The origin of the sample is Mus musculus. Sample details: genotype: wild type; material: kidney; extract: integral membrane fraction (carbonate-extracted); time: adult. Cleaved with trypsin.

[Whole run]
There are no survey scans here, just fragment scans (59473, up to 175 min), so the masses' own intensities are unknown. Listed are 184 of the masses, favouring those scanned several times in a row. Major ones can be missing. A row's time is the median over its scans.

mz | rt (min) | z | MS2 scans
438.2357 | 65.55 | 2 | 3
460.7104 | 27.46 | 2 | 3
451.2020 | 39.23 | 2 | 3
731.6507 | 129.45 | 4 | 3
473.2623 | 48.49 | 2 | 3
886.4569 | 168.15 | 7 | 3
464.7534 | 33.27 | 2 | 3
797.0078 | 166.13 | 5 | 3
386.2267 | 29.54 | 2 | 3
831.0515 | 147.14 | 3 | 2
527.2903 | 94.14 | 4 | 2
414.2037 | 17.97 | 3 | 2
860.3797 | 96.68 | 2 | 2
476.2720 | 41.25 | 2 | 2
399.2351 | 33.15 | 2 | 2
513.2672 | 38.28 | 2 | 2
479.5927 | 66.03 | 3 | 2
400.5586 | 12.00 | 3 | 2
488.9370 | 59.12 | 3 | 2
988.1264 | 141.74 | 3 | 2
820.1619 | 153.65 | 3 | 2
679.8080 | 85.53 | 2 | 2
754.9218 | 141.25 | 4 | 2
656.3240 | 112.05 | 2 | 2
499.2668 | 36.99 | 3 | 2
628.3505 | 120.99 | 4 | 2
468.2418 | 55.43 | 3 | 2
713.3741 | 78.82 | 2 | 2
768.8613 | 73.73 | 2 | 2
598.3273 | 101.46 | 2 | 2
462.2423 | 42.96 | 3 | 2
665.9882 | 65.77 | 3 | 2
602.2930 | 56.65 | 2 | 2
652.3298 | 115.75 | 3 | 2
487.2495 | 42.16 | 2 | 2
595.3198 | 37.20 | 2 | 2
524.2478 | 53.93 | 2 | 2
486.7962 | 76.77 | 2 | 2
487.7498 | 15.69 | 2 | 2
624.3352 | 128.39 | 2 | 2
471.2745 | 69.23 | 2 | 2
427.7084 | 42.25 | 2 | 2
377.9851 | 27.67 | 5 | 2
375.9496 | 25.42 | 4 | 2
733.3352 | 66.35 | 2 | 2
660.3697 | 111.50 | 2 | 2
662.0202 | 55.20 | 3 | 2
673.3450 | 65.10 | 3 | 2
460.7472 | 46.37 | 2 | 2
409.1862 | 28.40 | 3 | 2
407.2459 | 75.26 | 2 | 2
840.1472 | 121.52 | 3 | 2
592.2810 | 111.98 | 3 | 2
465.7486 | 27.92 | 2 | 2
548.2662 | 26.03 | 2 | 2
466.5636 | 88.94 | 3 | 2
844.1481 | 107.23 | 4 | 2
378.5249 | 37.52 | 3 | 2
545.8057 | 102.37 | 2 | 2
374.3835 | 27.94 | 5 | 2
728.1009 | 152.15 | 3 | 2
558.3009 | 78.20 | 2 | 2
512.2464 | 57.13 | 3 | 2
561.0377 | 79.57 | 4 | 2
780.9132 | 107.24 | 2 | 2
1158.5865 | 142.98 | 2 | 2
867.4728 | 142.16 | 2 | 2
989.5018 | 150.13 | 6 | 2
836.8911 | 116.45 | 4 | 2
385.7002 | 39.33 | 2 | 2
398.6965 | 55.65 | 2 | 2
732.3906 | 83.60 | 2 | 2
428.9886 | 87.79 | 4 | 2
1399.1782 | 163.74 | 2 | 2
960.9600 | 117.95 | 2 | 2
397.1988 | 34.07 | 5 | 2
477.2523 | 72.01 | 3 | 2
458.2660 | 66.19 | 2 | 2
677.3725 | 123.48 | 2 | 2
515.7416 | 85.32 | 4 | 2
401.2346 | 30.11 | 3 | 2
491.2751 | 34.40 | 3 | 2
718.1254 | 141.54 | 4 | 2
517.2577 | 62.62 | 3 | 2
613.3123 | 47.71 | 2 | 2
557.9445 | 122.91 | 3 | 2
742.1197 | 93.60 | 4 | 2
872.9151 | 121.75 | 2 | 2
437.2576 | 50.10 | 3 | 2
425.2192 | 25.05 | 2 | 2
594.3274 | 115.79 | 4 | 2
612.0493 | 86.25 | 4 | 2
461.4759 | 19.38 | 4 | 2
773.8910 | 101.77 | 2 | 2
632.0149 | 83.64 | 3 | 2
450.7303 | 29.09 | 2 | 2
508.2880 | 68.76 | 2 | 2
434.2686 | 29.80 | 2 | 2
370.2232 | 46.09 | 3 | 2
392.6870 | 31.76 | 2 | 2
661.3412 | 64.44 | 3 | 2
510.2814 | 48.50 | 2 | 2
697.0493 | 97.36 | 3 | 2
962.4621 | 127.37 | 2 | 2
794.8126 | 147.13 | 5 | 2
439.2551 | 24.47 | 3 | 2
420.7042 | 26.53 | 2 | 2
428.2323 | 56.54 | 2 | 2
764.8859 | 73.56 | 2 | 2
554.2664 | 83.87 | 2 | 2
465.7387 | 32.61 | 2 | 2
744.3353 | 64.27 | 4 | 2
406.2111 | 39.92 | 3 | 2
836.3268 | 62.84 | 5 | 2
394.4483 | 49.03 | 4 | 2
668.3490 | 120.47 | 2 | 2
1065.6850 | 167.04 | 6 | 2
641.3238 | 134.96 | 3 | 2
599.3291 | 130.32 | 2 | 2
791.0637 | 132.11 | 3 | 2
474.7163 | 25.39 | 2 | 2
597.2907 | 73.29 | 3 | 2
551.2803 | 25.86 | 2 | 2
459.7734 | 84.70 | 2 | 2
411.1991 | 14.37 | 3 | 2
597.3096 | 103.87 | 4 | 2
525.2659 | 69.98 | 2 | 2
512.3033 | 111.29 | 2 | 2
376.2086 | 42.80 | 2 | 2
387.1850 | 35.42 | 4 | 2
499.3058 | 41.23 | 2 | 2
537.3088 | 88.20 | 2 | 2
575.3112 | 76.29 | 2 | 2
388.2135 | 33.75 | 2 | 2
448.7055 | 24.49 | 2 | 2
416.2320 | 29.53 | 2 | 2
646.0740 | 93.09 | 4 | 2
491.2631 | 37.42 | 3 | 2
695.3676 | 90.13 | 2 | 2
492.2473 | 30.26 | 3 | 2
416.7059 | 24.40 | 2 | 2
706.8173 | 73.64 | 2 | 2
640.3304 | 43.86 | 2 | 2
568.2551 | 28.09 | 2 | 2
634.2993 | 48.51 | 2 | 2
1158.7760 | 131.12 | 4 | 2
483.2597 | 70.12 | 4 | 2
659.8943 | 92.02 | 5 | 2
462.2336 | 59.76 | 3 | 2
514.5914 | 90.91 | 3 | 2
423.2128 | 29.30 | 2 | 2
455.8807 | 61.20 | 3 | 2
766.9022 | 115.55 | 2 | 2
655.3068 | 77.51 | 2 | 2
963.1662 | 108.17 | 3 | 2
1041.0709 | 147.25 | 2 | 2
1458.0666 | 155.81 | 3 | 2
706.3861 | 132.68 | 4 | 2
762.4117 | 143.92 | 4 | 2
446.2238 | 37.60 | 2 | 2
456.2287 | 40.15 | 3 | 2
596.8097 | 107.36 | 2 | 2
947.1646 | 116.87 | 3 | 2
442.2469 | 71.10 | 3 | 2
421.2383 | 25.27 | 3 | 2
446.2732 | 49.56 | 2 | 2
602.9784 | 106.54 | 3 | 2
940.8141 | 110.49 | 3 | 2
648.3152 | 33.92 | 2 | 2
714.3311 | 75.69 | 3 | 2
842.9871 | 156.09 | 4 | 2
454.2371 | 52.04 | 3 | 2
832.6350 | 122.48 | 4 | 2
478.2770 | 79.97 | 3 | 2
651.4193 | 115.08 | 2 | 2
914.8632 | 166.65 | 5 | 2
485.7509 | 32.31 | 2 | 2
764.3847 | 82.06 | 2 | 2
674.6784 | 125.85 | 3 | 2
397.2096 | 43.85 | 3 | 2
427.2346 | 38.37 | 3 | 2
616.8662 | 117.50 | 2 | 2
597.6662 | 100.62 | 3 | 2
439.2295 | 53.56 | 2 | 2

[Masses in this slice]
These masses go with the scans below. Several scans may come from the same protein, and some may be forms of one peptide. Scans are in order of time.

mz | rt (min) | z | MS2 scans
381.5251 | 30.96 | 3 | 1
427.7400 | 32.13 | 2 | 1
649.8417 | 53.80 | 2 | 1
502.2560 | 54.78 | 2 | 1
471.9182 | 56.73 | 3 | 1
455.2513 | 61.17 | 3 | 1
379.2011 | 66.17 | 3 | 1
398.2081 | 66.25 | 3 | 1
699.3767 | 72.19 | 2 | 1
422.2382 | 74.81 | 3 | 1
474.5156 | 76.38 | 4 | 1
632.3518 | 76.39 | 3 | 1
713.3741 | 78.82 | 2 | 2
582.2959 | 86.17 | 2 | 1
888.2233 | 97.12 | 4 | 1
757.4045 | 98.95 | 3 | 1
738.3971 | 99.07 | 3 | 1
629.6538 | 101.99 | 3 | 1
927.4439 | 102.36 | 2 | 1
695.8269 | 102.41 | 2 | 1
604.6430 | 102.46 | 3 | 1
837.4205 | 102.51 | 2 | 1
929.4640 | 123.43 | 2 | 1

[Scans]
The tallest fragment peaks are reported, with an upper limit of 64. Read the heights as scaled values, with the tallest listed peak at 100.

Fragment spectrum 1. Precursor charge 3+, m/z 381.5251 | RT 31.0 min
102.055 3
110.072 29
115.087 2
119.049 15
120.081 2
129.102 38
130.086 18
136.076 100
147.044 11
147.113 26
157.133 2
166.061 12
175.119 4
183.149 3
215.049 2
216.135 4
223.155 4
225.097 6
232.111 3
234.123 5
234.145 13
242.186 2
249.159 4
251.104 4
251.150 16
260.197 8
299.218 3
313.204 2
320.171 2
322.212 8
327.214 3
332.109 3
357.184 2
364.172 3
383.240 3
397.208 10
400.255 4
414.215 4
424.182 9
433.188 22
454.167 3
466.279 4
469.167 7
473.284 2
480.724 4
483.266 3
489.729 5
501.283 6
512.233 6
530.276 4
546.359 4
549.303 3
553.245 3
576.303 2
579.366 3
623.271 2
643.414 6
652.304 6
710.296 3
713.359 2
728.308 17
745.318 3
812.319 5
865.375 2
Peptide call: AC[+57.0215]VVHGSD[+57.0215]LK
Confidence: 25%
Lower-ranked matches: AC[+57.0215]VVH[+57.0215]GSDLK 10%
Annotated peaks, assuming the first: [(110.072, "imm(H)"), (129.102, "y1-H2O+"), (130.086, "y1-NH3+"), (147.113, "y1+"), (242.186, "y2-H2O+"), (260.197, "y2+"), (357.184, "y6++"), (433.188, "b8-H2O++"), (454.167, "HGSD[+57.0215] internal"), (489.729, "b9-H2O++"), (576.303, "y5+"), (713.359, "y6+"), (865.375, "b8-H2O+")]

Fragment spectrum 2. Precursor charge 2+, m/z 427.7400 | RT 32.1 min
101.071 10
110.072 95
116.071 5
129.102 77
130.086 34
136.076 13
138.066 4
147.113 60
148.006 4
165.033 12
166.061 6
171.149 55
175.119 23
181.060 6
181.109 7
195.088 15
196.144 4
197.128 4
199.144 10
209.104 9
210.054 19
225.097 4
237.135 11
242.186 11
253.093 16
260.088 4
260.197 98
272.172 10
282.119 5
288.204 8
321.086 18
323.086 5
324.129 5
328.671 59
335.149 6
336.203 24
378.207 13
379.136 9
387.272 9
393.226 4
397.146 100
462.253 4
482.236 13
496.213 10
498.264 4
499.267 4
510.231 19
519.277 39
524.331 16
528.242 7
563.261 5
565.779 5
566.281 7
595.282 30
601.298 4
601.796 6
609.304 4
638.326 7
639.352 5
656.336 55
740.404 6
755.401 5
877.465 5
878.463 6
Peptide call: VVHGSDLK
Confidence: 99%
Lower-ranked matches: none
Annotated peaks: [(110.072, "imm(H)"), (129.102, "y1-H2O+"), (130.086, "y1-NH3+"), (147.113, "y1+"), (171.149, "a2+"), (195.088, "HG internal"), (199.144, "b2+"), (237.135, "VH internal"), (242.186, "y2-H2O+"), (260.088, "GSD internal"), (260.197, "y2+"), (282.119, "HGS internal"), (328.671, "y6++"), (336.203, "b3+"), (378.207, "y7++"), (393.226, "b4+"), (397.146, "HGSD internal"), (462.253, "y4+"), (519.277, "y5+"), (595.282, "b6+"), (638.326, "y6-H2O+"), (656.336, "y6+"), (755.401, "y7+")]

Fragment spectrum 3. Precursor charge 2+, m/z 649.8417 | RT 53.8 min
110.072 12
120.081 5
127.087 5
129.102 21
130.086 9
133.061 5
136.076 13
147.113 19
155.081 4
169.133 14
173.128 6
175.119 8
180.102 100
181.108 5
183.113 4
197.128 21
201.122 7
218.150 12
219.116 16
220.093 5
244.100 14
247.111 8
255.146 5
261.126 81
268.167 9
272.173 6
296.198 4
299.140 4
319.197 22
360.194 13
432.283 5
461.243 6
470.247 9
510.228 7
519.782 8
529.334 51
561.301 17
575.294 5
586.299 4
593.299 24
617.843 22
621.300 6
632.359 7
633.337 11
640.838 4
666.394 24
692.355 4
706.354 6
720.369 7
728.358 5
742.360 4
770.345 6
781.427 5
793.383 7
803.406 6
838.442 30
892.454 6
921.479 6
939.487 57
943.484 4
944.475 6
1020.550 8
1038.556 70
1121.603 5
Peptide call: IM[+15.9949]VTGDHPITAK
Confidence: 99%
Lower-ranked matches: none
Annotated peaks: [(110.072, "imm(H)"), (129.102, "y1-H2O+"), (130.086, "y1-NH3+"), (147.113, "y1+"), (197.128, "b2-CH4SO+"), (201.122, "y2-NH3+"), (218.150, "y2+"), (219.116, "M[+15.9949]V-CO internal"), (247.111, "M[+15.9949]V internal"), (261.126, "b2+"), (296.198, "b3-CH4SO+"), (319.197, "y3+"), (360.194, "b3+"), (432.283, "y4+"), (461.243, "b4+"), (470.247, "y9++"), (519.782, "y10++"), (529.334, "y5+"), (561.301, "y11-CH4SO++"), (593.299, "y11++"), (617.843, "prec-CH4SO++"), (640.838, "prec-H2O++"), (666.394, "y6+"), (706.354, "b7-CH4SO+"), (742.360, "a7+"), (770.345, "b7+"), (781.427, "y7+"), (803.406, "b8-CH4SO+"), (838.442, "y8+"), (921.479, "y9-H2O+"), (939.487, "y9+"), (1020.550, "y10-H2O+"), (1038.556, "y10+")]

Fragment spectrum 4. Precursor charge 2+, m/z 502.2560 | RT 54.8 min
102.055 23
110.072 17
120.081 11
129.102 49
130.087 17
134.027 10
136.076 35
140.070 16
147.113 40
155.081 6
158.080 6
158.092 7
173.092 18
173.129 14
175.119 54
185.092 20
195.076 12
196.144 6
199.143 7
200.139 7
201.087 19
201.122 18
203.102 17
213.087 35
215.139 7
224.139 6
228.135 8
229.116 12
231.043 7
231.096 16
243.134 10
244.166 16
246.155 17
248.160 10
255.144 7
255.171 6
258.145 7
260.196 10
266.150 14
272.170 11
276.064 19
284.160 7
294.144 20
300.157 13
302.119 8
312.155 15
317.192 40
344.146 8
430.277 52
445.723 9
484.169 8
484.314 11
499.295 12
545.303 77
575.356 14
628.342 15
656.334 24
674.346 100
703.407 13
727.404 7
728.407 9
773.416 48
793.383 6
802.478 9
Peptide call: ETVEDIAAR
Confidence: 99%
Lower-ranked matches: none
Annotated peaks: [(102.055, "a1+"), (158.092, "y1-NH3+"), (173.129, "TV-CO internal"), (175.119, "y1+"), (201.122, "TV internal"), (203.102, "a2+"), (213.087, "b2-H2O+"), (229.116, "VE internal"), (231.096, "b2+"), (246.155, "y2+"), (300.157, "DIA internal"), (312.155, "b3-H2O+"), (317.192, "y3+"), (344.146, "VED internal"), (430.277, "y4+"), (545.303, "y5+"), (656.334, "y6-H2O+"), (674.346, "y6+"), (773.416, "y7+")]

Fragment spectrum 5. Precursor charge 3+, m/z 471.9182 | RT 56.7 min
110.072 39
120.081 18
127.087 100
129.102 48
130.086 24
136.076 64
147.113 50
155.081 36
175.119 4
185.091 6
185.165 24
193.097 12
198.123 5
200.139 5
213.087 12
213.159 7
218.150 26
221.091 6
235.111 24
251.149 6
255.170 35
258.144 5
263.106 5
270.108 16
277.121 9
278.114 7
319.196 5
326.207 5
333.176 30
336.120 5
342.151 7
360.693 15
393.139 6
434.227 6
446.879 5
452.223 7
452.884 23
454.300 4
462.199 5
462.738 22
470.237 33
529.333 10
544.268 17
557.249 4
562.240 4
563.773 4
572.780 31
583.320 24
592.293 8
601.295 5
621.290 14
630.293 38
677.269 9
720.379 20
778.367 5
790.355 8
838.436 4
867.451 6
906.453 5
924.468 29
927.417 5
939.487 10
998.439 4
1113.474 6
Relative to scan 3, the neutral mass is about 115.06 Da heavier. Recurring here: scan 3's y1+, y2+, y3+, y5+, y8+ and y9+.
Peptide call: VIM[+31.9898]VTGDHPITAK
Confidence: 90%
Lower-ranked matches: none
Annotated peaks: [(110.072, "imm(H)"), (129.102, "y1-H2O+"), (130.086, "y1-NH3+"), (147.113, "y1+"), (185.165, "a2+"), (200.139, "y2-H2O+"), (213.159, "b2+"), (218.150, "y2+"), (258.144, "VTG internal"), (319.196, "y3+"), (529.333, "y5+"), (592.293, "y11-H2O++"), (601.295, "y11++"), (838.436, "y8+"), (939.487, "y9+")]

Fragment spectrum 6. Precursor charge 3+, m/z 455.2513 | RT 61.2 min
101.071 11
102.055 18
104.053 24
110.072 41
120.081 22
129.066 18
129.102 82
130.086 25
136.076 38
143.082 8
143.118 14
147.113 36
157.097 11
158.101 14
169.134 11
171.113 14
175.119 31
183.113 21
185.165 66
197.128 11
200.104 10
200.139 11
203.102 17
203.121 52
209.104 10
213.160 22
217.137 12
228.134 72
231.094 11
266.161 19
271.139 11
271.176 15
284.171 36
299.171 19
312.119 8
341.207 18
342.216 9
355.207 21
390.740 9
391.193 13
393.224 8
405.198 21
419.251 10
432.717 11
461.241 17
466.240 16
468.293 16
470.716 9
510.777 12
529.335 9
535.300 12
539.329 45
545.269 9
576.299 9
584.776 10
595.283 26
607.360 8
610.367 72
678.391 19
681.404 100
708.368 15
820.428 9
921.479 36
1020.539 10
Against scan 5, this peptide measures about 50.00 Da lighter. The peaks in common include scan 5's b2+, y1+ and y5+. Shifted by that mass, divided by the ion's charge: scan 5's y11++ to 576.299.
Peptide call: VIMVTGD[-18.0106]HPITAK
Confidence: 65%
Lower-ranked matches: VIMVT[-18.0106]GDHPITAK 15%
Annotated peaks, assuming the first: [(104.053, "imm(M)"), (110.072, "imm(H)"), (129.102, "y1-H2O+"), (130.086, "y1-NH3+"), (147.113, "y1+"), (185.165, "a2+"), (200.139, "y2-H2O+"), (213.160, "b2+"), (461.241, "y9++"), (510.777, "y10++"), (529.335, "y5+"), (576.299, "y11++"), (820.428, "y8+"), (921.479, "y9+"), (1020.539, "y10+")]

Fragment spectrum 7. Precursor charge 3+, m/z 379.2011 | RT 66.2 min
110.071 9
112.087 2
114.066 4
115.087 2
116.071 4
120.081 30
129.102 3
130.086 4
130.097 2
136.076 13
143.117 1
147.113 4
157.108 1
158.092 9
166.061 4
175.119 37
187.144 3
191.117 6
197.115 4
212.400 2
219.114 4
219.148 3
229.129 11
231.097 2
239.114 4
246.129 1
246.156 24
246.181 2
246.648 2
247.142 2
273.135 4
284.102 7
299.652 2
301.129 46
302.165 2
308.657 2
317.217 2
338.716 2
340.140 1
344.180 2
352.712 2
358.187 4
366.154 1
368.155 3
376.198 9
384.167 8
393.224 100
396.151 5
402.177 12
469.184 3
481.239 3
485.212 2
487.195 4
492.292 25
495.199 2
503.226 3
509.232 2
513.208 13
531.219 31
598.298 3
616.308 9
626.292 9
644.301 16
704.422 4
Peptide call: YHTEIVFAR
Confidence: 99%
Lower-ranked matches: none
Annotated peaks: [(110.071, "imm(H)"), (112.087, "imm(R-NH3)"), (120.081, "imm(F)"), (136.076, "imm(Y)"), (157.108, "y1-H2O+"), (158.092, "y1-NH3+"), (175.119, "y1+"), (191.117, "FA-CO internal"), (197.115, "y3++"), (219.114, "FA internal"), (219.148, "VF-CO internal"), (229.129, "y2-NH3+"), (231.097, "TE internal"), (239.114, "HT internal"), (246.156, "y2+"), (246.648, "y4++"), (247.142, "VF internal"), (273.135, "a2+"), (301.129, "b2+"), (344.180, "TEI internal"), (368.155, "HTE internal"), (376.198, "y3-NH3+"), (384.167, "b3-H2O+"), (393.224, "y3+"), (402.177, "b3+"), (481.239, "b8++"), (492.292, "y4+"), (503.226, "a4+"), (513.208, "b4-H2O+"), (531.219, "b4+"), (616.308, "a5+"), (626.292, "b5-H2O+"), (644.301, "b5+")]

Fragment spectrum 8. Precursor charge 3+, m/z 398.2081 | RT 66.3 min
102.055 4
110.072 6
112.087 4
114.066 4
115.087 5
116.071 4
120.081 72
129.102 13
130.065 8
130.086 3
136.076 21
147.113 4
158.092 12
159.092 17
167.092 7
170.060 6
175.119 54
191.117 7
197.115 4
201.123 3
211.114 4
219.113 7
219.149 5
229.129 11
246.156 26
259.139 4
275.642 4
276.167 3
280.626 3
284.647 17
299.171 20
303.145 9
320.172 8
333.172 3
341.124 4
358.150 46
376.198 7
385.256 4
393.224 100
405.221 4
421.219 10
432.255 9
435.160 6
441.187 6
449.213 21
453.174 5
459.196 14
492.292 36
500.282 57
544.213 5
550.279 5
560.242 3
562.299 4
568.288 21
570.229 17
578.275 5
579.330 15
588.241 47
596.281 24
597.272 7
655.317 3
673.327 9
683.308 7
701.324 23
Peptide call: YH[+57.0215]TEIVFAR
Confidence: 35%
Lower-ranked matches: [+57.0215]-YHTEIVFAR 35%
Annotated peaks, assuming the first: [(102.055, "imm(E)"), (110.072, "imm(H)"), (112.087, "imm(R-NH3)"), (120.081, "imm(F)"), (136.076, "imm(Y)"), (158.092, "y1-NH3+"), (175.119, "y1+"), (191.117, "FA-CO internal"), (197.115, "y3++"), (219.113, "FA internal"), (229.129, "y2-NH3+"), (246.156, "y2+"), (358.150, "b2+"), (376.198, "y3-NH3+"), (393.224, "y3+"), (441.187, "b3-H2O+"), (459.196, "b3+"), (492.292, "y4+"), (560.242, "a4+"), (570.229, "b4-H2O+"), (588.241, "b4+"), (673.327, "a5+"), (683.308, "b5-H2O+"), (701.324, "b5+")]

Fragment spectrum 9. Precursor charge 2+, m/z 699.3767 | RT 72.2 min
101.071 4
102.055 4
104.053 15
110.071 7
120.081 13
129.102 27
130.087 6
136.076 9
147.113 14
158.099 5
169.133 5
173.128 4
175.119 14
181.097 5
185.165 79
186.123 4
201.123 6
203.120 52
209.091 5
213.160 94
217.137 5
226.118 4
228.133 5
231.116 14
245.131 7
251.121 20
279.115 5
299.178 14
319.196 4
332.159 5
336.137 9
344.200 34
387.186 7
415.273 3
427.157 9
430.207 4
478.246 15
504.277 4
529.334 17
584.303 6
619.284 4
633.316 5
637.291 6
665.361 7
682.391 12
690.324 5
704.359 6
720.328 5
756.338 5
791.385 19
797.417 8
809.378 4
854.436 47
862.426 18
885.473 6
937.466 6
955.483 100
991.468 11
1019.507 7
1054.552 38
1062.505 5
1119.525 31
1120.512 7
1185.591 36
Against scan 3, this peptide measures about 99.07 Da heavier. Shared peaks include that scan's y1+, y3+ and y5+.
Peptide call: VIMVTGDH[+15.9949]PITAK
Confidence: 75%
Lower-ranked matches: none
Annotated peaks: [(104.053, "imm(M)"), (110.071, "imm(H)"), (129.102, "y1-H2O+"), (130.087, "y1-NH3+"), (147.113, "y1+"), (185.165, "a2+"), (201.123, "y2-NH3+"), (203.120, "MV-CO internal"), (213.160, "b2+"), (217.137, "IM-CO internal"), (231.116, "MV internal"), (245.131, "IM internal"), (319.196, "y3+"), (344.200, "b3+"), (427.157, "TGDH[+15.9949] internal"), (478.246, "y9++"), (529.334, "y5+"), (665.361, "y6-NH3+"), (682.391, "y6+"), (797.417, "y7+"), (854.436, "y8+"), (937.466, "y9-H2O+"), (955.483, "y9+"), (1054.552, "y10+"), (1185.591, "y11+")]

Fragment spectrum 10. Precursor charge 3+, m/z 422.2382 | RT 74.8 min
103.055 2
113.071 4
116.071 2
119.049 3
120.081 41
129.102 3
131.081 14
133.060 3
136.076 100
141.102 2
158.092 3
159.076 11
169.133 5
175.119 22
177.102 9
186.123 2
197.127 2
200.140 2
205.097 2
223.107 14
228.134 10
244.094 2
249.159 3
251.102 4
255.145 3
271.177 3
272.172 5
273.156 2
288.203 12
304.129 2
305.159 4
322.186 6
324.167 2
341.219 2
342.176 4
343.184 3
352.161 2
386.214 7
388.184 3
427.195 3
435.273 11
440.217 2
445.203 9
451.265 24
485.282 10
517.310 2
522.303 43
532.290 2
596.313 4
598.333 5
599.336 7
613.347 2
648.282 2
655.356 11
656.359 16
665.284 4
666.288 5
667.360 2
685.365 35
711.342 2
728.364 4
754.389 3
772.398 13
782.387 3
Peptide call: LNIPVN[+0.9840]QVNPR
Confidence: 85%
Lower-ranked matches: none
Annotated peaks: [(158.092, "y1-NH3+"), (175.119, "y1+"), (200.140, "a2+"), (228.134, "b2+"), (255.145, "y2-NH3+"), (272.172, "y2+"), (341.219, "b3+"), (386.214, "y3+"), (485.282, "y4+"), (596.313, "y5-NH3+"), (613.347, "y5+"), (711.342, "y6-NH3+"), (728.364, "y6+")]

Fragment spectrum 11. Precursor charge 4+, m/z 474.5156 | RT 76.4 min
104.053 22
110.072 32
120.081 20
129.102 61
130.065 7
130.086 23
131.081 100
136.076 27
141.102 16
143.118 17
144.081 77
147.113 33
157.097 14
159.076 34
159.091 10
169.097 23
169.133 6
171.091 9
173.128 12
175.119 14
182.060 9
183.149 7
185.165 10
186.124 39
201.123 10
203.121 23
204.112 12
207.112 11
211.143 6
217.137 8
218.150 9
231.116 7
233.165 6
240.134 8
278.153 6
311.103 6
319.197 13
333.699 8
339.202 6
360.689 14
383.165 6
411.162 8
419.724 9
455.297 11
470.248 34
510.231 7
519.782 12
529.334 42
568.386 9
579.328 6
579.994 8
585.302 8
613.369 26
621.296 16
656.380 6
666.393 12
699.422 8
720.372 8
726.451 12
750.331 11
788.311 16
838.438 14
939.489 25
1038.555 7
Compared with scan 5, this peptide measures about 481.30 Da heavier. The peaks in common include that scan's y1+, y2+, y3+, y5+, y8+ and y9+.
Peptide call: SAGIK[+57.0215]VIMVTGDHPITAK
Confidence: 65%
Lower-ranked matches: [+57.0215]-SAGIKVIMVTGDHPITAK 5%
Annotated peaks, assuming the first: [(104.053, "imm(M)"), (110.072, "imm(H)"), (129.102, "y1-H2O+"), (130.086, "y1-NH3+"), (131.081, "a2+"), (147.113, "y1+"), (159.076, "b2+"), (183.149, "PI-CO internal"), (201.123, "y2-NH3+"), (203.121, "MV-CO internal"), (211.143, "PI internal"), (218.150, "y2+"), (231.116, "MV internal"), (319.197, "y3+"), (333.699, "y6++"), (411.162, "TGDH internal"), (419.724, "y8++"), (455.297, "GIK[+57.0215]V internal"), (470.248, "y9++"), (519.782, "y10++"), (529.334, "y5+"), (585.302, "y11++"), (613.369, "b6+"), (666.393, "y6+"), (726.451, "b7+"), (838.438, "y8+"), (939.489, "y9+"), (1038.555, "y10+")]

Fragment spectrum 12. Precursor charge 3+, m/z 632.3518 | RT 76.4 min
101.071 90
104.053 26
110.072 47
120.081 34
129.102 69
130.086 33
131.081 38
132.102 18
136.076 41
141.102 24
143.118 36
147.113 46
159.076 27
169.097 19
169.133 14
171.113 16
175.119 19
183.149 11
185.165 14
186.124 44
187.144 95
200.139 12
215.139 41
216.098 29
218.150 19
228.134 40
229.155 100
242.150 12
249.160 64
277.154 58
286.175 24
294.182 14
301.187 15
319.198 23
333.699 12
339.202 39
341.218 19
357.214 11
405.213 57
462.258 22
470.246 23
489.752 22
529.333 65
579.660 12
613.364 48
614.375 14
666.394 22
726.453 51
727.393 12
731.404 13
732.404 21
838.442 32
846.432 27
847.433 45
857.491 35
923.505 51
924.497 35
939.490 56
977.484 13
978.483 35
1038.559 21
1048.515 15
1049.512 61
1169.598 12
Against scan 5, the neutral mass is about 481.30 Da heavier. The peaks in common include that scan's y1+, y2+, y3+, y5+, y8+ and y9+.
Peptide call: SAGIK[+57.0215]VIMVTGDHPITAK
Confidence: 70%
Lower-ranked matches: none
Annotated peaks: [(104.053, "imm(M)"), (110.072, "imm(H)"), (129.102, "y1-H2O+"), (130.086, "y1-NH3+"), (131.081, "a2+"), (147.113, "y1+"), (159.076, "b2+"), (200.139, "y2-H2O+"), (216.098, "b3+"), (218.150, "y2+"), (242.150, "AGI internal"), (286.175, "ITA internal"), (301.187, "y3-H2O+"), (319.198, "y3+"), (333.699, "y6++"), (470.246, "y9++"), (529.333, "y5+"), (579.660, "y16+++"), (613.364, "b6+"), (666.394, "y6+"), (726.453, "b7+"), (838.442, "y8+"), (857.491, "b8+"), (939.490, "y9+"), (1038.559, "y10+"), (1169.598, "y11+")]

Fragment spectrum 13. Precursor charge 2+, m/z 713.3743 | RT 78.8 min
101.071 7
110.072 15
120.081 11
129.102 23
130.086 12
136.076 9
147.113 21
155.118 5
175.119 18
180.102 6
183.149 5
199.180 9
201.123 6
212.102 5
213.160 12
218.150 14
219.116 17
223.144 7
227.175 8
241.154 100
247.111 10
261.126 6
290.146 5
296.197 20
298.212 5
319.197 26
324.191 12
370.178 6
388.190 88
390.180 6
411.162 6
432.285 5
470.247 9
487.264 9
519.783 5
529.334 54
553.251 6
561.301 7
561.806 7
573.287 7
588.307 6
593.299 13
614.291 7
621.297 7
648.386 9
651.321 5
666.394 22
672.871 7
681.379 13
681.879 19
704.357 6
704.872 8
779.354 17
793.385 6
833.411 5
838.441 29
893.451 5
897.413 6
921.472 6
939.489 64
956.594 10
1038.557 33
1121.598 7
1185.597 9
Against scan 3, this peptide measures about 127.07 Da heavier. The peaks in common include scan 3's y5+, y6+, y8+, y9+, y9++, y10+, y10++ and y11++. Moved by the same mass: that scan's b2+ to 388.190 (b3+ here), b4+ to 588.307 (b5+ here), b7+ to 897.413 (b8+ here).
Peptide call: [+27.9949]-VIM[+15.9949]VTGDHPITAK
Confidence: 90%
Lower-ranked matches: none
Annotated peaks: [(110.072, "imm(H)"), (129.102, "y1-H2O+"), (130.086, "y1-NH3+"), (147.113, "y1+"), (201.123, "y2-NH3+"), (213.160, "a2+"), (218.150, "y2+"), (219.116, "M[+15.9949]V-CO internal"), (223.144, "b2-H2O+"), (241.154, "b2+"), (247.111, "M[+15.9949]V internal"), (261.126, "IM[+15.9949] internal"), (319.197, "y3+"), (324.191, "b3-CH4SO+"), (370.178, "b3-H2O+"), (388.190, "b3+"), (411.162, "TGDH internal"), (432.285, "y4+"), (470.247, "y9++"), (519.783, "y10++"), (529.334, "y5+"), (561.301, "y11-CH4SO++"), (561.806, "y11-CH4SO++ M+1"), (588.307, "b5+"), (593.299, "y11++"), (648.386, "y6-H2O+"), (666.394, "y6+"), (681.379, "prec-CH4SO++"), (681.879, "prec-CH4SO++ M+1"), (833.411, "b8-CH4SO+"), (838.441, "y8+"), (897.413, "b8+"), (921.472, "y9-H2O+"), (939.489, "y9+"), (1038.557, "y10+"), (1121.598, "y11-CH4SO+"), (1185.597, "y11+")]

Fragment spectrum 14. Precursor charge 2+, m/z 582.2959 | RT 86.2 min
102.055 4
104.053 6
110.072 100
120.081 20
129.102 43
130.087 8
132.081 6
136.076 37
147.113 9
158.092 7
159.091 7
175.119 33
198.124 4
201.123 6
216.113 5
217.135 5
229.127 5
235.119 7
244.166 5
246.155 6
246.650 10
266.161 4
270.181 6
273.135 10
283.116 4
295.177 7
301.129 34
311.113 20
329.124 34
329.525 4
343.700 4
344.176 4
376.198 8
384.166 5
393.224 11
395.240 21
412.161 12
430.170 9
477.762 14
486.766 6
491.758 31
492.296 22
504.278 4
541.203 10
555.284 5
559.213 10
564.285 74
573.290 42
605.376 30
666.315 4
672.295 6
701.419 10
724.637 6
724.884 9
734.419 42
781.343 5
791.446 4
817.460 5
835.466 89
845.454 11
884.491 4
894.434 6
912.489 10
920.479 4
Relative to scan 7, this peptide measures about 28.00 Da heavier. Shared peaks include scan 7's y1+, y2+, y3+, y4+ and y4++. Shifted by that mass: scan 7's b2+ to 329.124, b3+ to 430.170, b4+ to 559.213, b5+ to 672.295.
Peptide call: [+27.9949]-YHTEIVFAR
Confidence: 90%
Lower-ranked matches: none
Annotated peaks: [(102.055, "imm(E)"), (110.072, "imm(H)"), (120.081, "imm(F)"), (136.076, "imm(Y)"), (158.092, "y1-NH3+"), (175.119, "y1+"), (229.127, "y2-NH3+"), (246.155, "y2+"), (246.650, "y4++"), (301.129, "a2+"), (311.113, "b2-H2O+"), (329.124, "b2+"), (376.198, "y3-NH3+"), (393.224, "y3+"), (412.161, "b3-H2O+"), (430.170, "b3+"), (477.762, "y8-H2O++"), (486.766, "y8++"), (492.296, "y4+"), (541.203, "b4-H2O+"), (559.213, "b4+"), (573.290, "prec-H2O++"), (605.376, "y5+"), (672.295, "b5+"), (734.419, "y6+"), (817.460, "y7-H2O+"), (835.466, "y7+")]

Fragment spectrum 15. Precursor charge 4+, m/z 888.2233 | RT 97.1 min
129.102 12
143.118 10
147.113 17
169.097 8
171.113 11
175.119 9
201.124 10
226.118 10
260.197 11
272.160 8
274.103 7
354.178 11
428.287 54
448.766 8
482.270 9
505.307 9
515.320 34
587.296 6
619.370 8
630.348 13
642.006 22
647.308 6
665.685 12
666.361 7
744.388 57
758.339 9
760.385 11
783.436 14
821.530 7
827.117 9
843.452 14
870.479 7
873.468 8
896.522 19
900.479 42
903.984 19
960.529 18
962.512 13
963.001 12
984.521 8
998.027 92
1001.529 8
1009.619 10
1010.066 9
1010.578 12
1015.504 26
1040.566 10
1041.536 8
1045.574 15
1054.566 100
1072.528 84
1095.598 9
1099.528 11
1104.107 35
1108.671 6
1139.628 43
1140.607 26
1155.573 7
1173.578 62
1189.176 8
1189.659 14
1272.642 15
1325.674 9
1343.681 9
Peptide call: TSPQQKLIIVEGC[+57.0215]QRQGAIVAVTGDGVNDSPALK
Confidence: 99%
Lower-ranked matches: none
Annotated peaks: [(129.102, "y1-H2O+"), (143.118, "VA-CO internal"), (147.113, "y1+"), (169.097, "PA internal"), (171.113, "VA internal"), (201.124, "VT internal"), (226.118, "PQ internal"), (260.197, "y2+"), (272.160, "AVT internal"), (274.103, "TGD internal"), (354.178, "PQQ internal"), (428.287, "y4+"), (448.766, "b8++"), (482.270, "PQQK internal"), (505.307, "b9++"), (515.320, "y5+"), (587.296, "y12++"), (619.370, "b11++"), (630.348, "y6+"), (642.006, "b17+++"), (665.685, "b18+++"), (744.388, "y7+"), (783.436, "b7+"), (843.452, "y8+"), (896.522, "b8+"), (900.479, "y9+"), (962.512, "b17++"), (984.521, "y20++"), (998.027, "b18++"), (1009.619, "b9+"), (1015.504, "y10+"), (1041.536, "b30+++"), (1045.574, "b19-H2O++"), (1054.566, "b19++"), (1072.528, "y11+"), (1095.598, "b20-NH3++"), (1104.107, "b20++"), (1108.671, "b10+"), (1139.628, "b21++"), (1155.573, "y12-H2O+"), (1173.578, "y12+"), (1272.642, "y13+"), (1325.674, "y14-H2O+"), (1343.681, "y14+")]

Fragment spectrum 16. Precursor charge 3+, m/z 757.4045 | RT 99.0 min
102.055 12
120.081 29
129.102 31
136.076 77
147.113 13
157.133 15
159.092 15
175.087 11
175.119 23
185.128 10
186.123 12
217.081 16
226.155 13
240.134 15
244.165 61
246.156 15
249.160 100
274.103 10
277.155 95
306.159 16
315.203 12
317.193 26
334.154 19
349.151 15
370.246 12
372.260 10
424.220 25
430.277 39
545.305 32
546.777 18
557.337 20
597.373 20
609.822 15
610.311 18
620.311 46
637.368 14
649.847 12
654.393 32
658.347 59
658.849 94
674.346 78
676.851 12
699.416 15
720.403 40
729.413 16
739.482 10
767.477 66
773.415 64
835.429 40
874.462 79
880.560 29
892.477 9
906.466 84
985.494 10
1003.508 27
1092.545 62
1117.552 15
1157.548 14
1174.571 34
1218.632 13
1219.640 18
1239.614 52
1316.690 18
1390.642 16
Against scan 4, this peptide measures about 1266.69 Da heavier. Recurring here: scan 4's y1+, y2+, y3+, y4+, y5+, y6+ and y7+.
Peptide call: AIAK[+57.0215]GVGIISEGNETVEDIAAR
Confidence: 60%
Lower-ranked matches: [+57.0215]-AIAKGVGIISEGNETVEDIAAR 10%
Annotated peaks, assuming the first: [(102.055, "imm(E)"), (157.133, "a2+"), (175.119, "y1+"), (185.128, "b2+"), (246.156, "y2+"), (274.103, "SEG internal"), (317.193, "y3+"), (370.246, "IAK[+57.0215] internal"), (430.277, "y4+"), (545.305, "y5+"), (597.373, "b6+"), (637.368, "b7-NH3+"), (654.393, "b7+"), (674.346, "y6+"), (739.482, "a8+"), (767.477, "b8+"), (773.415, "y7+"), (874.462, "y8+"), (880.560, "b9+"), (906.466, "y18-H2O++"), (985.494, "y9-H2O+"), (1003.508, "y9+"), (1117.552, "y10+"), (1157.548, "y11-NH3+"), (1174.571, "y11+"), (1390.642, "y13+")]

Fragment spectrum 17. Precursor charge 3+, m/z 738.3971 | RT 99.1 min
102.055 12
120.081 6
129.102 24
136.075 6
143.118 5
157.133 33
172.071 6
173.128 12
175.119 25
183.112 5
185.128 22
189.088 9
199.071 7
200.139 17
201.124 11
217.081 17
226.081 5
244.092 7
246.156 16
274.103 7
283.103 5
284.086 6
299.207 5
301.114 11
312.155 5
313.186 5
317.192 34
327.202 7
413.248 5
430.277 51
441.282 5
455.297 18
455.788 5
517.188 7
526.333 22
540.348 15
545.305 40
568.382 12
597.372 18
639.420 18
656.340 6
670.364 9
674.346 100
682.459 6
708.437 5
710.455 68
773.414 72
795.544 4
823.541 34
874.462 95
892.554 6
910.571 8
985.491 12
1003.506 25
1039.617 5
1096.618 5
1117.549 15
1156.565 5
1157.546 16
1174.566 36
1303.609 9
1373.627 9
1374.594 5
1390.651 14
Compared with scan 4, this peptide measures about 1209.67 Da heavier. Recurring here: that scan's y1+, y2+, y3+, y4+, y5+, y6+ and y7+.
Peptide call: AIAKGVGIISEGNETVEDIAAR
Confidence: 99%
Lower-ranked matches: none
Annotated peaks: [(102.055, "imm(E)"), (157.133, "a2+"), (172.071, "GN internal"), (173.128, "IS-CO internal"), (175.119, "y1+"), (183.112, "IS-H2O internal"), (185.128, "b2+"), (189.088, "SE-CO internal"), (199.071, "SE-H2O internal"), (200.139, "AK internal"), (201.124, "IS internal"), (217.081, "SE internal"), (226.081, "NE-H2O internal"), (244.092, "NE internal"), (246.156, "y2+"), (274.103, "SEG internal"), (283.103, "EGN-H2O internal"), (301.114, "EGN internal"), (317.192, "y3+"), (327.202, "GVGI internal"), (413.248, "y4-NH3+"), (430.277, "y4+"), (441.282, "b5+"), (455.788, "b10++"), (540.348, "b6+"), (545.305, "y5+"), (597.372, "b7+"), (656.340, "y6-H2O+"), (670.364, "b14++"), (674.346, "y6+"), (682.459, "a8+"), (710.455, "b8+"), (773.414, "y7+"), (795.544, "a9+"), (823.541, "b9+"), (874.462, "y8+"), (892.554, "b10-H2O+"), (910.571, "b10+"), (985.491, "y9-H2O+"), (1003.506, "y9+"), (1039.617, "b11+"), (1117.549, "y10+"), (1156.565, "y11-H2O+"), (1157.546, "y11-NH3+"), (1174.566, "y11+"), (1303.609, "y12+"), (1373.627, "y13-NH3+"), (1390.651, "y13+")]

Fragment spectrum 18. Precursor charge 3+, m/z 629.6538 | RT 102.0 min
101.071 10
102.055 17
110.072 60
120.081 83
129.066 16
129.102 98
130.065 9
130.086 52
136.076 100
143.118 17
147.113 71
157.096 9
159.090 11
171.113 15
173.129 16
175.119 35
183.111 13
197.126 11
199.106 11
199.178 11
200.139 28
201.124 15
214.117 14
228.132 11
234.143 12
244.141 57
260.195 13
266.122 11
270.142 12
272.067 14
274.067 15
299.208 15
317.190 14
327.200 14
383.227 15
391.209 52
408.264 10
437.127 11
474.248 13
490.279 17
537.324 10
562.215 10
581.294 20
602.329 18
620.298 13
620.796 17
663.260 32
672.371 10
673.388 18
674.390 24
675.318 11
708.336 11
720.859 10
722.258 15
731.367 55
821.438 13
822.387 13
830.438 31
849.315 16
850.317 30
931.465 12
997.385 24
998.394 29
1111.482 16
Peptide call: GVGIISEGNETVED[+57.0215]IAAR
Confidence: 35%
Lower-ranked matches: none
Annotated peaks: [(102.055, "imm(E)"), (129.102, "a2+"), (157.096, "b2+"), (175.119, "y1+"), (214.117, "b3+"), (299.208, "a4+"), (317.190, "y3+"), (327.200, "b4+"), (602.329, "y5+"), (731.367, "y6+"), (830.438, "y7+")]

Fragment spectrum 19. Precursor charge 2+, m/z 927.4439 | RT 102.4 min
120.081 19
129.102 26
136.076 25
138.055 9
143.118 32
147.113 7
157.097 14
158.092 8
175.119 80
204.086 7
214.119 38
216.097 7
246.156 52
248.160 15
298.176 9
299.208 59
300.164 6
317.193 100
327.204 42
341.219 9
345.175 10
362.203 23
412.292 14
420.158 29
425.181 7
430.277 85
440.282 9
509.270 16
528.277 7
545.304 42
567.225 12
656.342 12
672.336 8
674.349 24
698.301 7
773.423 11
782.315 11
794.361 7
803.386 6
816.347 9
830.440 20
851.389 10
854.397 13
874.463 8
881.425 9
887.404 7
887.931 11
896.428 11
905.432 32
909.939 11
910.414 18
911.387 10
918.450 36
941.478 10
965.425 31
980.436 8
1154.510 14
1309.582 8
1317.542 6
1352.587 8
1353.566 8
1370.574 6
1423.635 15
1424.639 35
Against scan 17, the neutral mass is about 359.30 Da lighter. The peaks in common include that scan's y1+, y2+, y3+, y4+, y5+, y6+, y7+ and y8+.
Peptide call: GVGIISEGNETVEDIAAR + an aluminium ion in place of three protons (+23.958 Da) (site open)
Confidence: 90%
Lower-ranked matches: none
Annotated peaks: [(129.102, "a2+"), (157.097, "b2+"), (158.092, "y1-NH3+"), (175.119, "y1+"), (214.119, "b3+"), (246.156, "y2+"), (299.208, "a4+"), (300.164, "y3-NH3+"), (317.193, "y3+"), (327.204, "b4+"), (412.292, "a5+"), (430.277, "y4+"), (440.282, "b5+"), (528.277, "y5-NH3+"), (545.304, "y5+"), (656.342, "y6-H2O+"), (674.349, "y6+"), (773.423, "y7+"), (851.389, "b9+"), (874.463, "y8+"), (918.450, "prec-H2O++"), (980.436, "b10+"), (1309.582, "b13+")]

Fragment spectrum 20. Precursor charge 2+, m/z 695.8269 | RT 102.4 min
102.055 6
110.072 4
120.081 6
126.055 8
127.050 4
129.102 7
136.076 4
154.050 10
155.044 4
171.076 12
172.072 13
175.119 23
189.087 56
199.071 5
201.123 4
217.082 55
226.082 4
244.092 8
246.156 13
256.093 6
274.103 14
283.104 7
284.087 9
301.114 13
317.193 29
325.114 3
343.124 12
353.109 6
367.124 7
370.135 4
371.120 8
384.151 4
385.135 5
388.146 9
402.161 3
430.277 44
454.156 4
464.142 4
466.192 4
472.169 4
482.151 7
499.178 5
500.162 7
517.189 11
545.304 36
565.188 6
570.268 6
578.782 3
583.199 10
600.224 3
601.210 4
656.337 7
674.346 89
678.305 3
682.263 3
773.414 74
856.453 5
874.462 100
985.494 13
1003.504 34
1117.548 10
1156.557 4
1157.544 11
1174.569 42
Against scan 4, this peptide measures about 387.14 Da heavier. The peaks in common include that scan's y1+, y2+, y3+, y4+, y5+, y6+ and y7+.
Peptide call: SEGNETVEDIAAR
Confidence: 99%
Lower-ranked matches: none
Annotated peaks: [(102.055, "imm(E)"), (172.072, "GN internal"), (175.119, "y1+"), (189.087, "a2+"), (199.071, "b2-H2O+"), (201.123, "TV internal"), (217.082, "b2+"), (226.082, "NE-H2O internal"), (244.092, "NE internal"), (246.156, "y2+"), (256.093, "b3-H2O+"), (274.103, "b3+"), (283.104, "EGN-H2O internal"), (301.114, "EGN internal"), (317.193, "y3+"), (370.135, "b4-H2O+"), (371.120, "b4-NH3+"), (388.146, "b4+"), (402.161, "GNET internal"), (430.277, "y4+"), (499.178, "b5-H2O+"), (500.162, "b5-NH3+"), (517.189, "b5+"), (545.304, "y5+"), (578.782, "y11-H2O++"), (600.224, "b6-H2O+"), (601.210, "b6-NH3+"), (656.337, "y6-H2O+"), (674.346, "y6+"), (773.414, "y7+"), (856.453, "y8-H2O+"), (874.462, "y8+"), (985.494, "y9-H2O+"), (1003.504, "y9+"), (1117.548, "y10+"), (1156.557, "y11-H2O+"), (1157.544, "y11-NH3+"), (1174.569, "y11+")]

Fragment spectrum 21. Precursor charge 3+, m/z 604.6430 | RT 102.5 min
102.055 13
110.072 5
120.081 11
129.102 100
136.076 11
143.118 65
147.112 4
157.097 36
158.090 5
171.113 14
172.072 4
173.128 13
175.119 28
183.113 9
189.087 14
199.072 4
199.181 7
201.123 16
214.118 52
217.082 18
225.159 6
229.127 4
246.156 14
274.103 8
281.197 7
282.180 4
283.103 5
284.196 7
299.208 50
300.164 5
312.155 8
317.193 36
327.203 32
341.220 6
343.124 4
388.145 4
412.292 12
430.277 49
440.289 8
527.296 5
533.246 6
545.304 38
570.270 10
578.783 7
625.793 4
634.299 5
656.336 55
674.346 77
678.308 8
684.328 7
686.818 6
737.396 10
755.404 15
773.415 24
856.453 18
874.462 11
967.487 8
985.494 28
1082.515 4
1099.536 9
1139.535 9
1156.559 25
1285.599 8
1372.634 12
Against scan 19, the neutral mass is about 41.97 Da lighter. Recurring here: scan 19's b5+, y1+, y2+, y3+, y4+, y5+, y6+ and y7+.
Peptide call: GVGIISEGNET[-18.0106]VEDIAAR
Confidence: 65%
Lower-ranked matches: GVGIISEGNE[-18.0106]TVEDIAAR 20%
Annotated peaks, assuming the first: [(102.055, "imm(E)"), (129.102, "a2+"), (143.118, "GI-CO internal"), (157.097, "b2+"), (158.090, "y1-NH3+"), (171.113, "GI internal"), (172.072, "GN internal"), (173.128, "IS-CO internal"), (175.119, "y1+"), (183.113, "T[-18.0106]V internal"), (189.087, "SE-CO internal"), (199.072, "SE-H2O internal"), (201.123, "IS internal"), (214.118, "b3+"), (217.082, "SE internal"), (229.127, "y2-NH3+"), (246.156, "y2+"), (274.103, "SEG internal"), (284.196, "GII internal"), (299.208, "a4+"), (300.164, "y3-NH3+"), (312.155, "ET[-18.0106]V internal"), (317.193, "y3+"), (327.203, "b4+"), (388.145, "SEGN internal"), (412.292, "a5+"), (430.277, "y4+"), (440.289, "b5+"), (527.296, "y5-H2O+"), (545.304, "y5+"), (570.270, "y11-NH3++"), (578.783, "y11++"), (634.299, "y12-H2O++"), (656.336, "y6-H2O+"), (674.346, "y6+"), (678.308, "y13-NH3++"), (686.818, "y13++"), (755.404, "y7-H2O+"), (773.415, "y7+"), (856.453, "y8+"), (967.487, "y9-H2O+"), (985.494, "y9+"), (1082.515, "y10-NH3+"), (1099.536, "y10+"), (1139.535, "y11-NH3+"), (1156.559, "y11+"), (1285.599, "y12+"), (1372.634, "y13+")]

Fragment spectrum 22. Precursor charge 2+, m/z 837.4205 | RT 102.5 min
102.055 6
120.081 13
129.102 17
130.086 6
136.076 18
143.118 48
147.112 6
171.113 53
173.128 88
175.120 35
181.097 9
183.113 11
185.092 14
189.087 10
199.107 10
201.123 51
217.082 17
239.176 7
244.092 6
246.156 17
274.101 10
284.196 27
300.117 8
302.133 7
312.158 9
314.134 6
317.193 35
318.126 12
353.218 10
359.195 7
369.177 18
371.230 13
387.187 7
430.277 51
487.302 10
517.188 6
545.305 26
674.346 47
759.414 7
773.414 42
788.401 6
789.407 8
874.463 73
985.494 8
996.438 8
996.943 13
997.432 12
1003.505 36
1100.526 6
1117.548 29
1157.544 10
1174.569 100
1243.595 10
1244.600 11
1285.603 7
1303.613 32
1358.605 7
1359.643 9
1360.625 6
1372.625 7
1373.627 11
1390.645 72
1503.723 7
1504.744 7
Against scan 20, the neutral mass is about 283.19 Da heavier. Shared peaks include that scan's y4+, y5+, y6+, y7+, y8+, y9+, y10+ and y11+.
Peptide call: GIISEGNETVEDIAAR
Confidence: 99%
Lower-ranked matches: none
Annotated peaks: [(102.055, "imm(E)"), (143.118, "a2+"), (171.113, "b2+"), (173.128, "IS-CO internal"), (175.120, "y1+"), (183.113, "IS-H2O internal"), (189.087, "SE-CO internal"), (201.123, "IS internal"), (217.082, "SE internal"), (244.092, "NE internal"), (246.156, "y2+"), (274.101, "SEG internal"), (284.196, "b3+"), (317.193, "y3+"), (353.218, "b4-H2O+"), (371.230, "b4+"), (387.187, "ISEG internal"), (430.277, "y4+"), (545.305, "y5+"), (674.346, "y6+"), (773.414, "y7+"), (874.463, "y8+"), (985.494, "y9-H2O+"), (1003.505, "y9+"), (1100.526, "y10-NH3+"), (1117.548, "y10+"), (1157.544, "y11-NH3+"), (1174.569, "y11+"), (1285.603, "y12-H2O+"), (1303.613, "y12+"), (1372.625, "y13-H2O+"), (1373.627, "y13-NH3+"), (1390.645, "y13+"), (1503.723, "y14+")]

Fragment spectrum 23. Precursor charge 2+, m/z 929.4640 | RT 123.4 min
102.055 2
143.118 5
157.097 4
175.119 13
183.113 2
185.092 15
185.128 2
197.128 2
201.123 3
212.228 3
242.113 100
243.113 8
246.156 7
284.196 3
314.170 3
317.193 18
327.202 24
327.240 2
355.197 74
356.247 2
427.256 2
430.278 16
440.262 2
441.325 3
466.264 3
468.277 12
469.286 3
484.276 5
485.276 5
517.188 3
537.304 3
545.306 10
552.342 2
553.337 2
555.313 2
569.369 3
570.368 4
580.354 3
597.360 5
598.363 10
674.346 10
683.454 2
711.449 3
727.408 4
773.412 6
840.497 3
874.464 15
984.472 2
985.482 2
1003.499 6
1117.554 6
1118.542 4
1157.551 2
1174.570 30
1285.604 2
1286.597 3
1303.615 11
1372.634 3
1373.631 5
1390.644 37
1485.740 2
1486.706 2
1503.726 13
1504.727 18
Compared with scan 19, the neutral mass is about 4.04 Da heavier. The peaks in common include that scan's y1+, y2+, y3+, y4+, y5+, y6+, y7+ and y8+. Moved by the same mass: that scan's b10+ to 984.472.
Peptide call: [+27.9949]-GVGIISEGNETVEDIAAR
Confidence: 90%
Lower-ranked matches: none
Annotated peaks: [(102.055, "imm(E)"), (157.097, "a2+"), (175.119, "y1+"), (183.113, "IS-H2O internal"), (185.092, "b2+"), (185.128, "IA internal"), (201.123, "IS internal"), (242.113, "b3+"), (246.156, "y2+"), (284.196, "GII internal"), (317.193, "y3+"), (327.202, "a4+"), (355.197, "b4+"), (430.278, "y4+"), (468.277, "b5+"), (537.304, "b6-H2O+"), (545.306, "y5+"), (555.313, "b6+"), (674.346, "y6+"), (773.412, "y7+"), (874.464, "y8+"), (984.472, "b10+"), (985.482, "y9-H2O+"), (1003.499, "y9+"), (1117.554, "y10+"), (1157.551, "y11-NH3+"), (1174.570, "y11+"), (1285.604, "y12-H2O+"), (1286.597, "y12-NH3+"), (1303.615, "y12+"), (1372.634, "y13-H2O+"), (1373.631, "y13-NH3+"), (1390.644, "y13+"), (1486.706, "y14-NH3+"), (1503.726, "y14+"), (1504.727, "y14+ M+1")]

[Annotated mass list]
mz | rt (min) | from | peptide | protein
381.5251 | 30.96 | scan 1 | AC[+57.0215]VVHGSD[+57.0215]LK (only a guess) | Atp1a1 (or a close relative), if the peptide is right
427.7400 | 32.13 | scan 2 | VVHGSDLK | Atp1a1 (or a close relative)
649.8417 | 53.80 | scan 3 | IM[+15.9949]VTGDHPITAK | Atp1a1 (or a close relative)
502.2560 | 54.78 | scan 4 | ETVEDIAAR | Atp1a1 (or a close relative)
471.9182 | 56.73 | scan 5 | VIM[+31.9898]VTGDHPITAK | Atp1a1 (or a close relative)
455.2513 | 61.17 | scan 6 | VIMVTGD[-18.0106]HPITAK (site uncertain) | Atp1a1 (or a close relative)
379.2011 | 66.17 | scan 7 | YHTEIVFAR | Atp1a1
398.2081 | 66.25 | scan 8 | YH[+57.0215]TEIVFAR (only a guess) | Atp1a1, if the peptide is right
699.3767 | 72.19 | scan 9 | VIMVTGDH[+15.9949]PITAK (uncertain) | Atp1a1 (or a close relative), if the peptide is right
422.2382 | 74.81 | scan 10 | LNIPVN[+0.9840]QVNPR | Atp1a1
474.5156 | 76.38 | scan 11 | SAGIK[+57.0215]VIMVTGDHPITAK (uncertain) | Atp1a1 (or a close relative), if the peptide is right
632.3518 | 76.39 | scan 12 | SAGIK[+57.0215]VIMVTGDHPITAK (uncertain) | Atp1a1 (or a close relative), if the peptide is right
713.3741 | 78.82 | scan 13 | [+27.9949]-VIM[+15.9949]VTGDHPITAK | Atp1a1 (or a close relative)
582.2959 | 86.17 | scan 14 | [+27.9949]-YHTEIVFAR | Atp1a1
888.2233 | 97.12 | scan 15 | TSPQQKLIIVEGC[+57.0215]QRQGAIVAVTGDGVNDSPALK | Atp1a1 (or a close relative)
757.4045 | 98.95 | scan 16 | AIAK[+57.0215]GVGIISEGNETVEDIAAR (uncertain) | Atp1a1 (or a close relative), if the peptide is right
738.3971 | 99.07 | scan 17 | AIAKGVGIISEGNETVEDIAAR | Atp1a1 (or a close relative)
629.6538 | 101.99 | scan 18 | GVGIISEGNETVED[+57.0215]IAAR (only a guess) | Atp1a1 (or a close relative), if the peptide is right
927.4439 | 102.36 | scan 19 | GVGIISEGNETVEDIAAR with an aluminium ion in place of three protons (+23.958 Da) (unlocalised) | Atp1a1 (or a close relative)
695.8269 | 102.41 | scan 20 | SEGNETVEDIAAR | Atp1a1 (or a close relative)
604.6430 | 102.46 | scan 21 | GVGIISEGNET[-18.0106]VEDIAAR (site uncertain) | Atp1a1 (or a close relative)
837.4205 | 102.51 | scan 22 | GIISEGNETVEDIAAR | Atp1a1 (or a close relative)
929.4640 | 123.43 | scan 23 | [+27.9949]-GVGIISEGNETVEDIAAR | Atp1a1 (or a close relative)

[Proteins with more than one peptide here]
- Scans 2, 3, 4, 5, 6, 7, 10, 13, 14, 15, 17, 19, 20, 21, 22 and 23: 11 peptides of Sodium/potassium-transporting ATPase subunit alpha-1 (Atp1a1, Q8VDN2). These scans cover residues 613-658, 664-671 and 684-726 of its 1023 residues. 9 of the peptides could also come from a close relative. Scans 1, 8, 9, 11, 12, 16 and 18 may belong here too.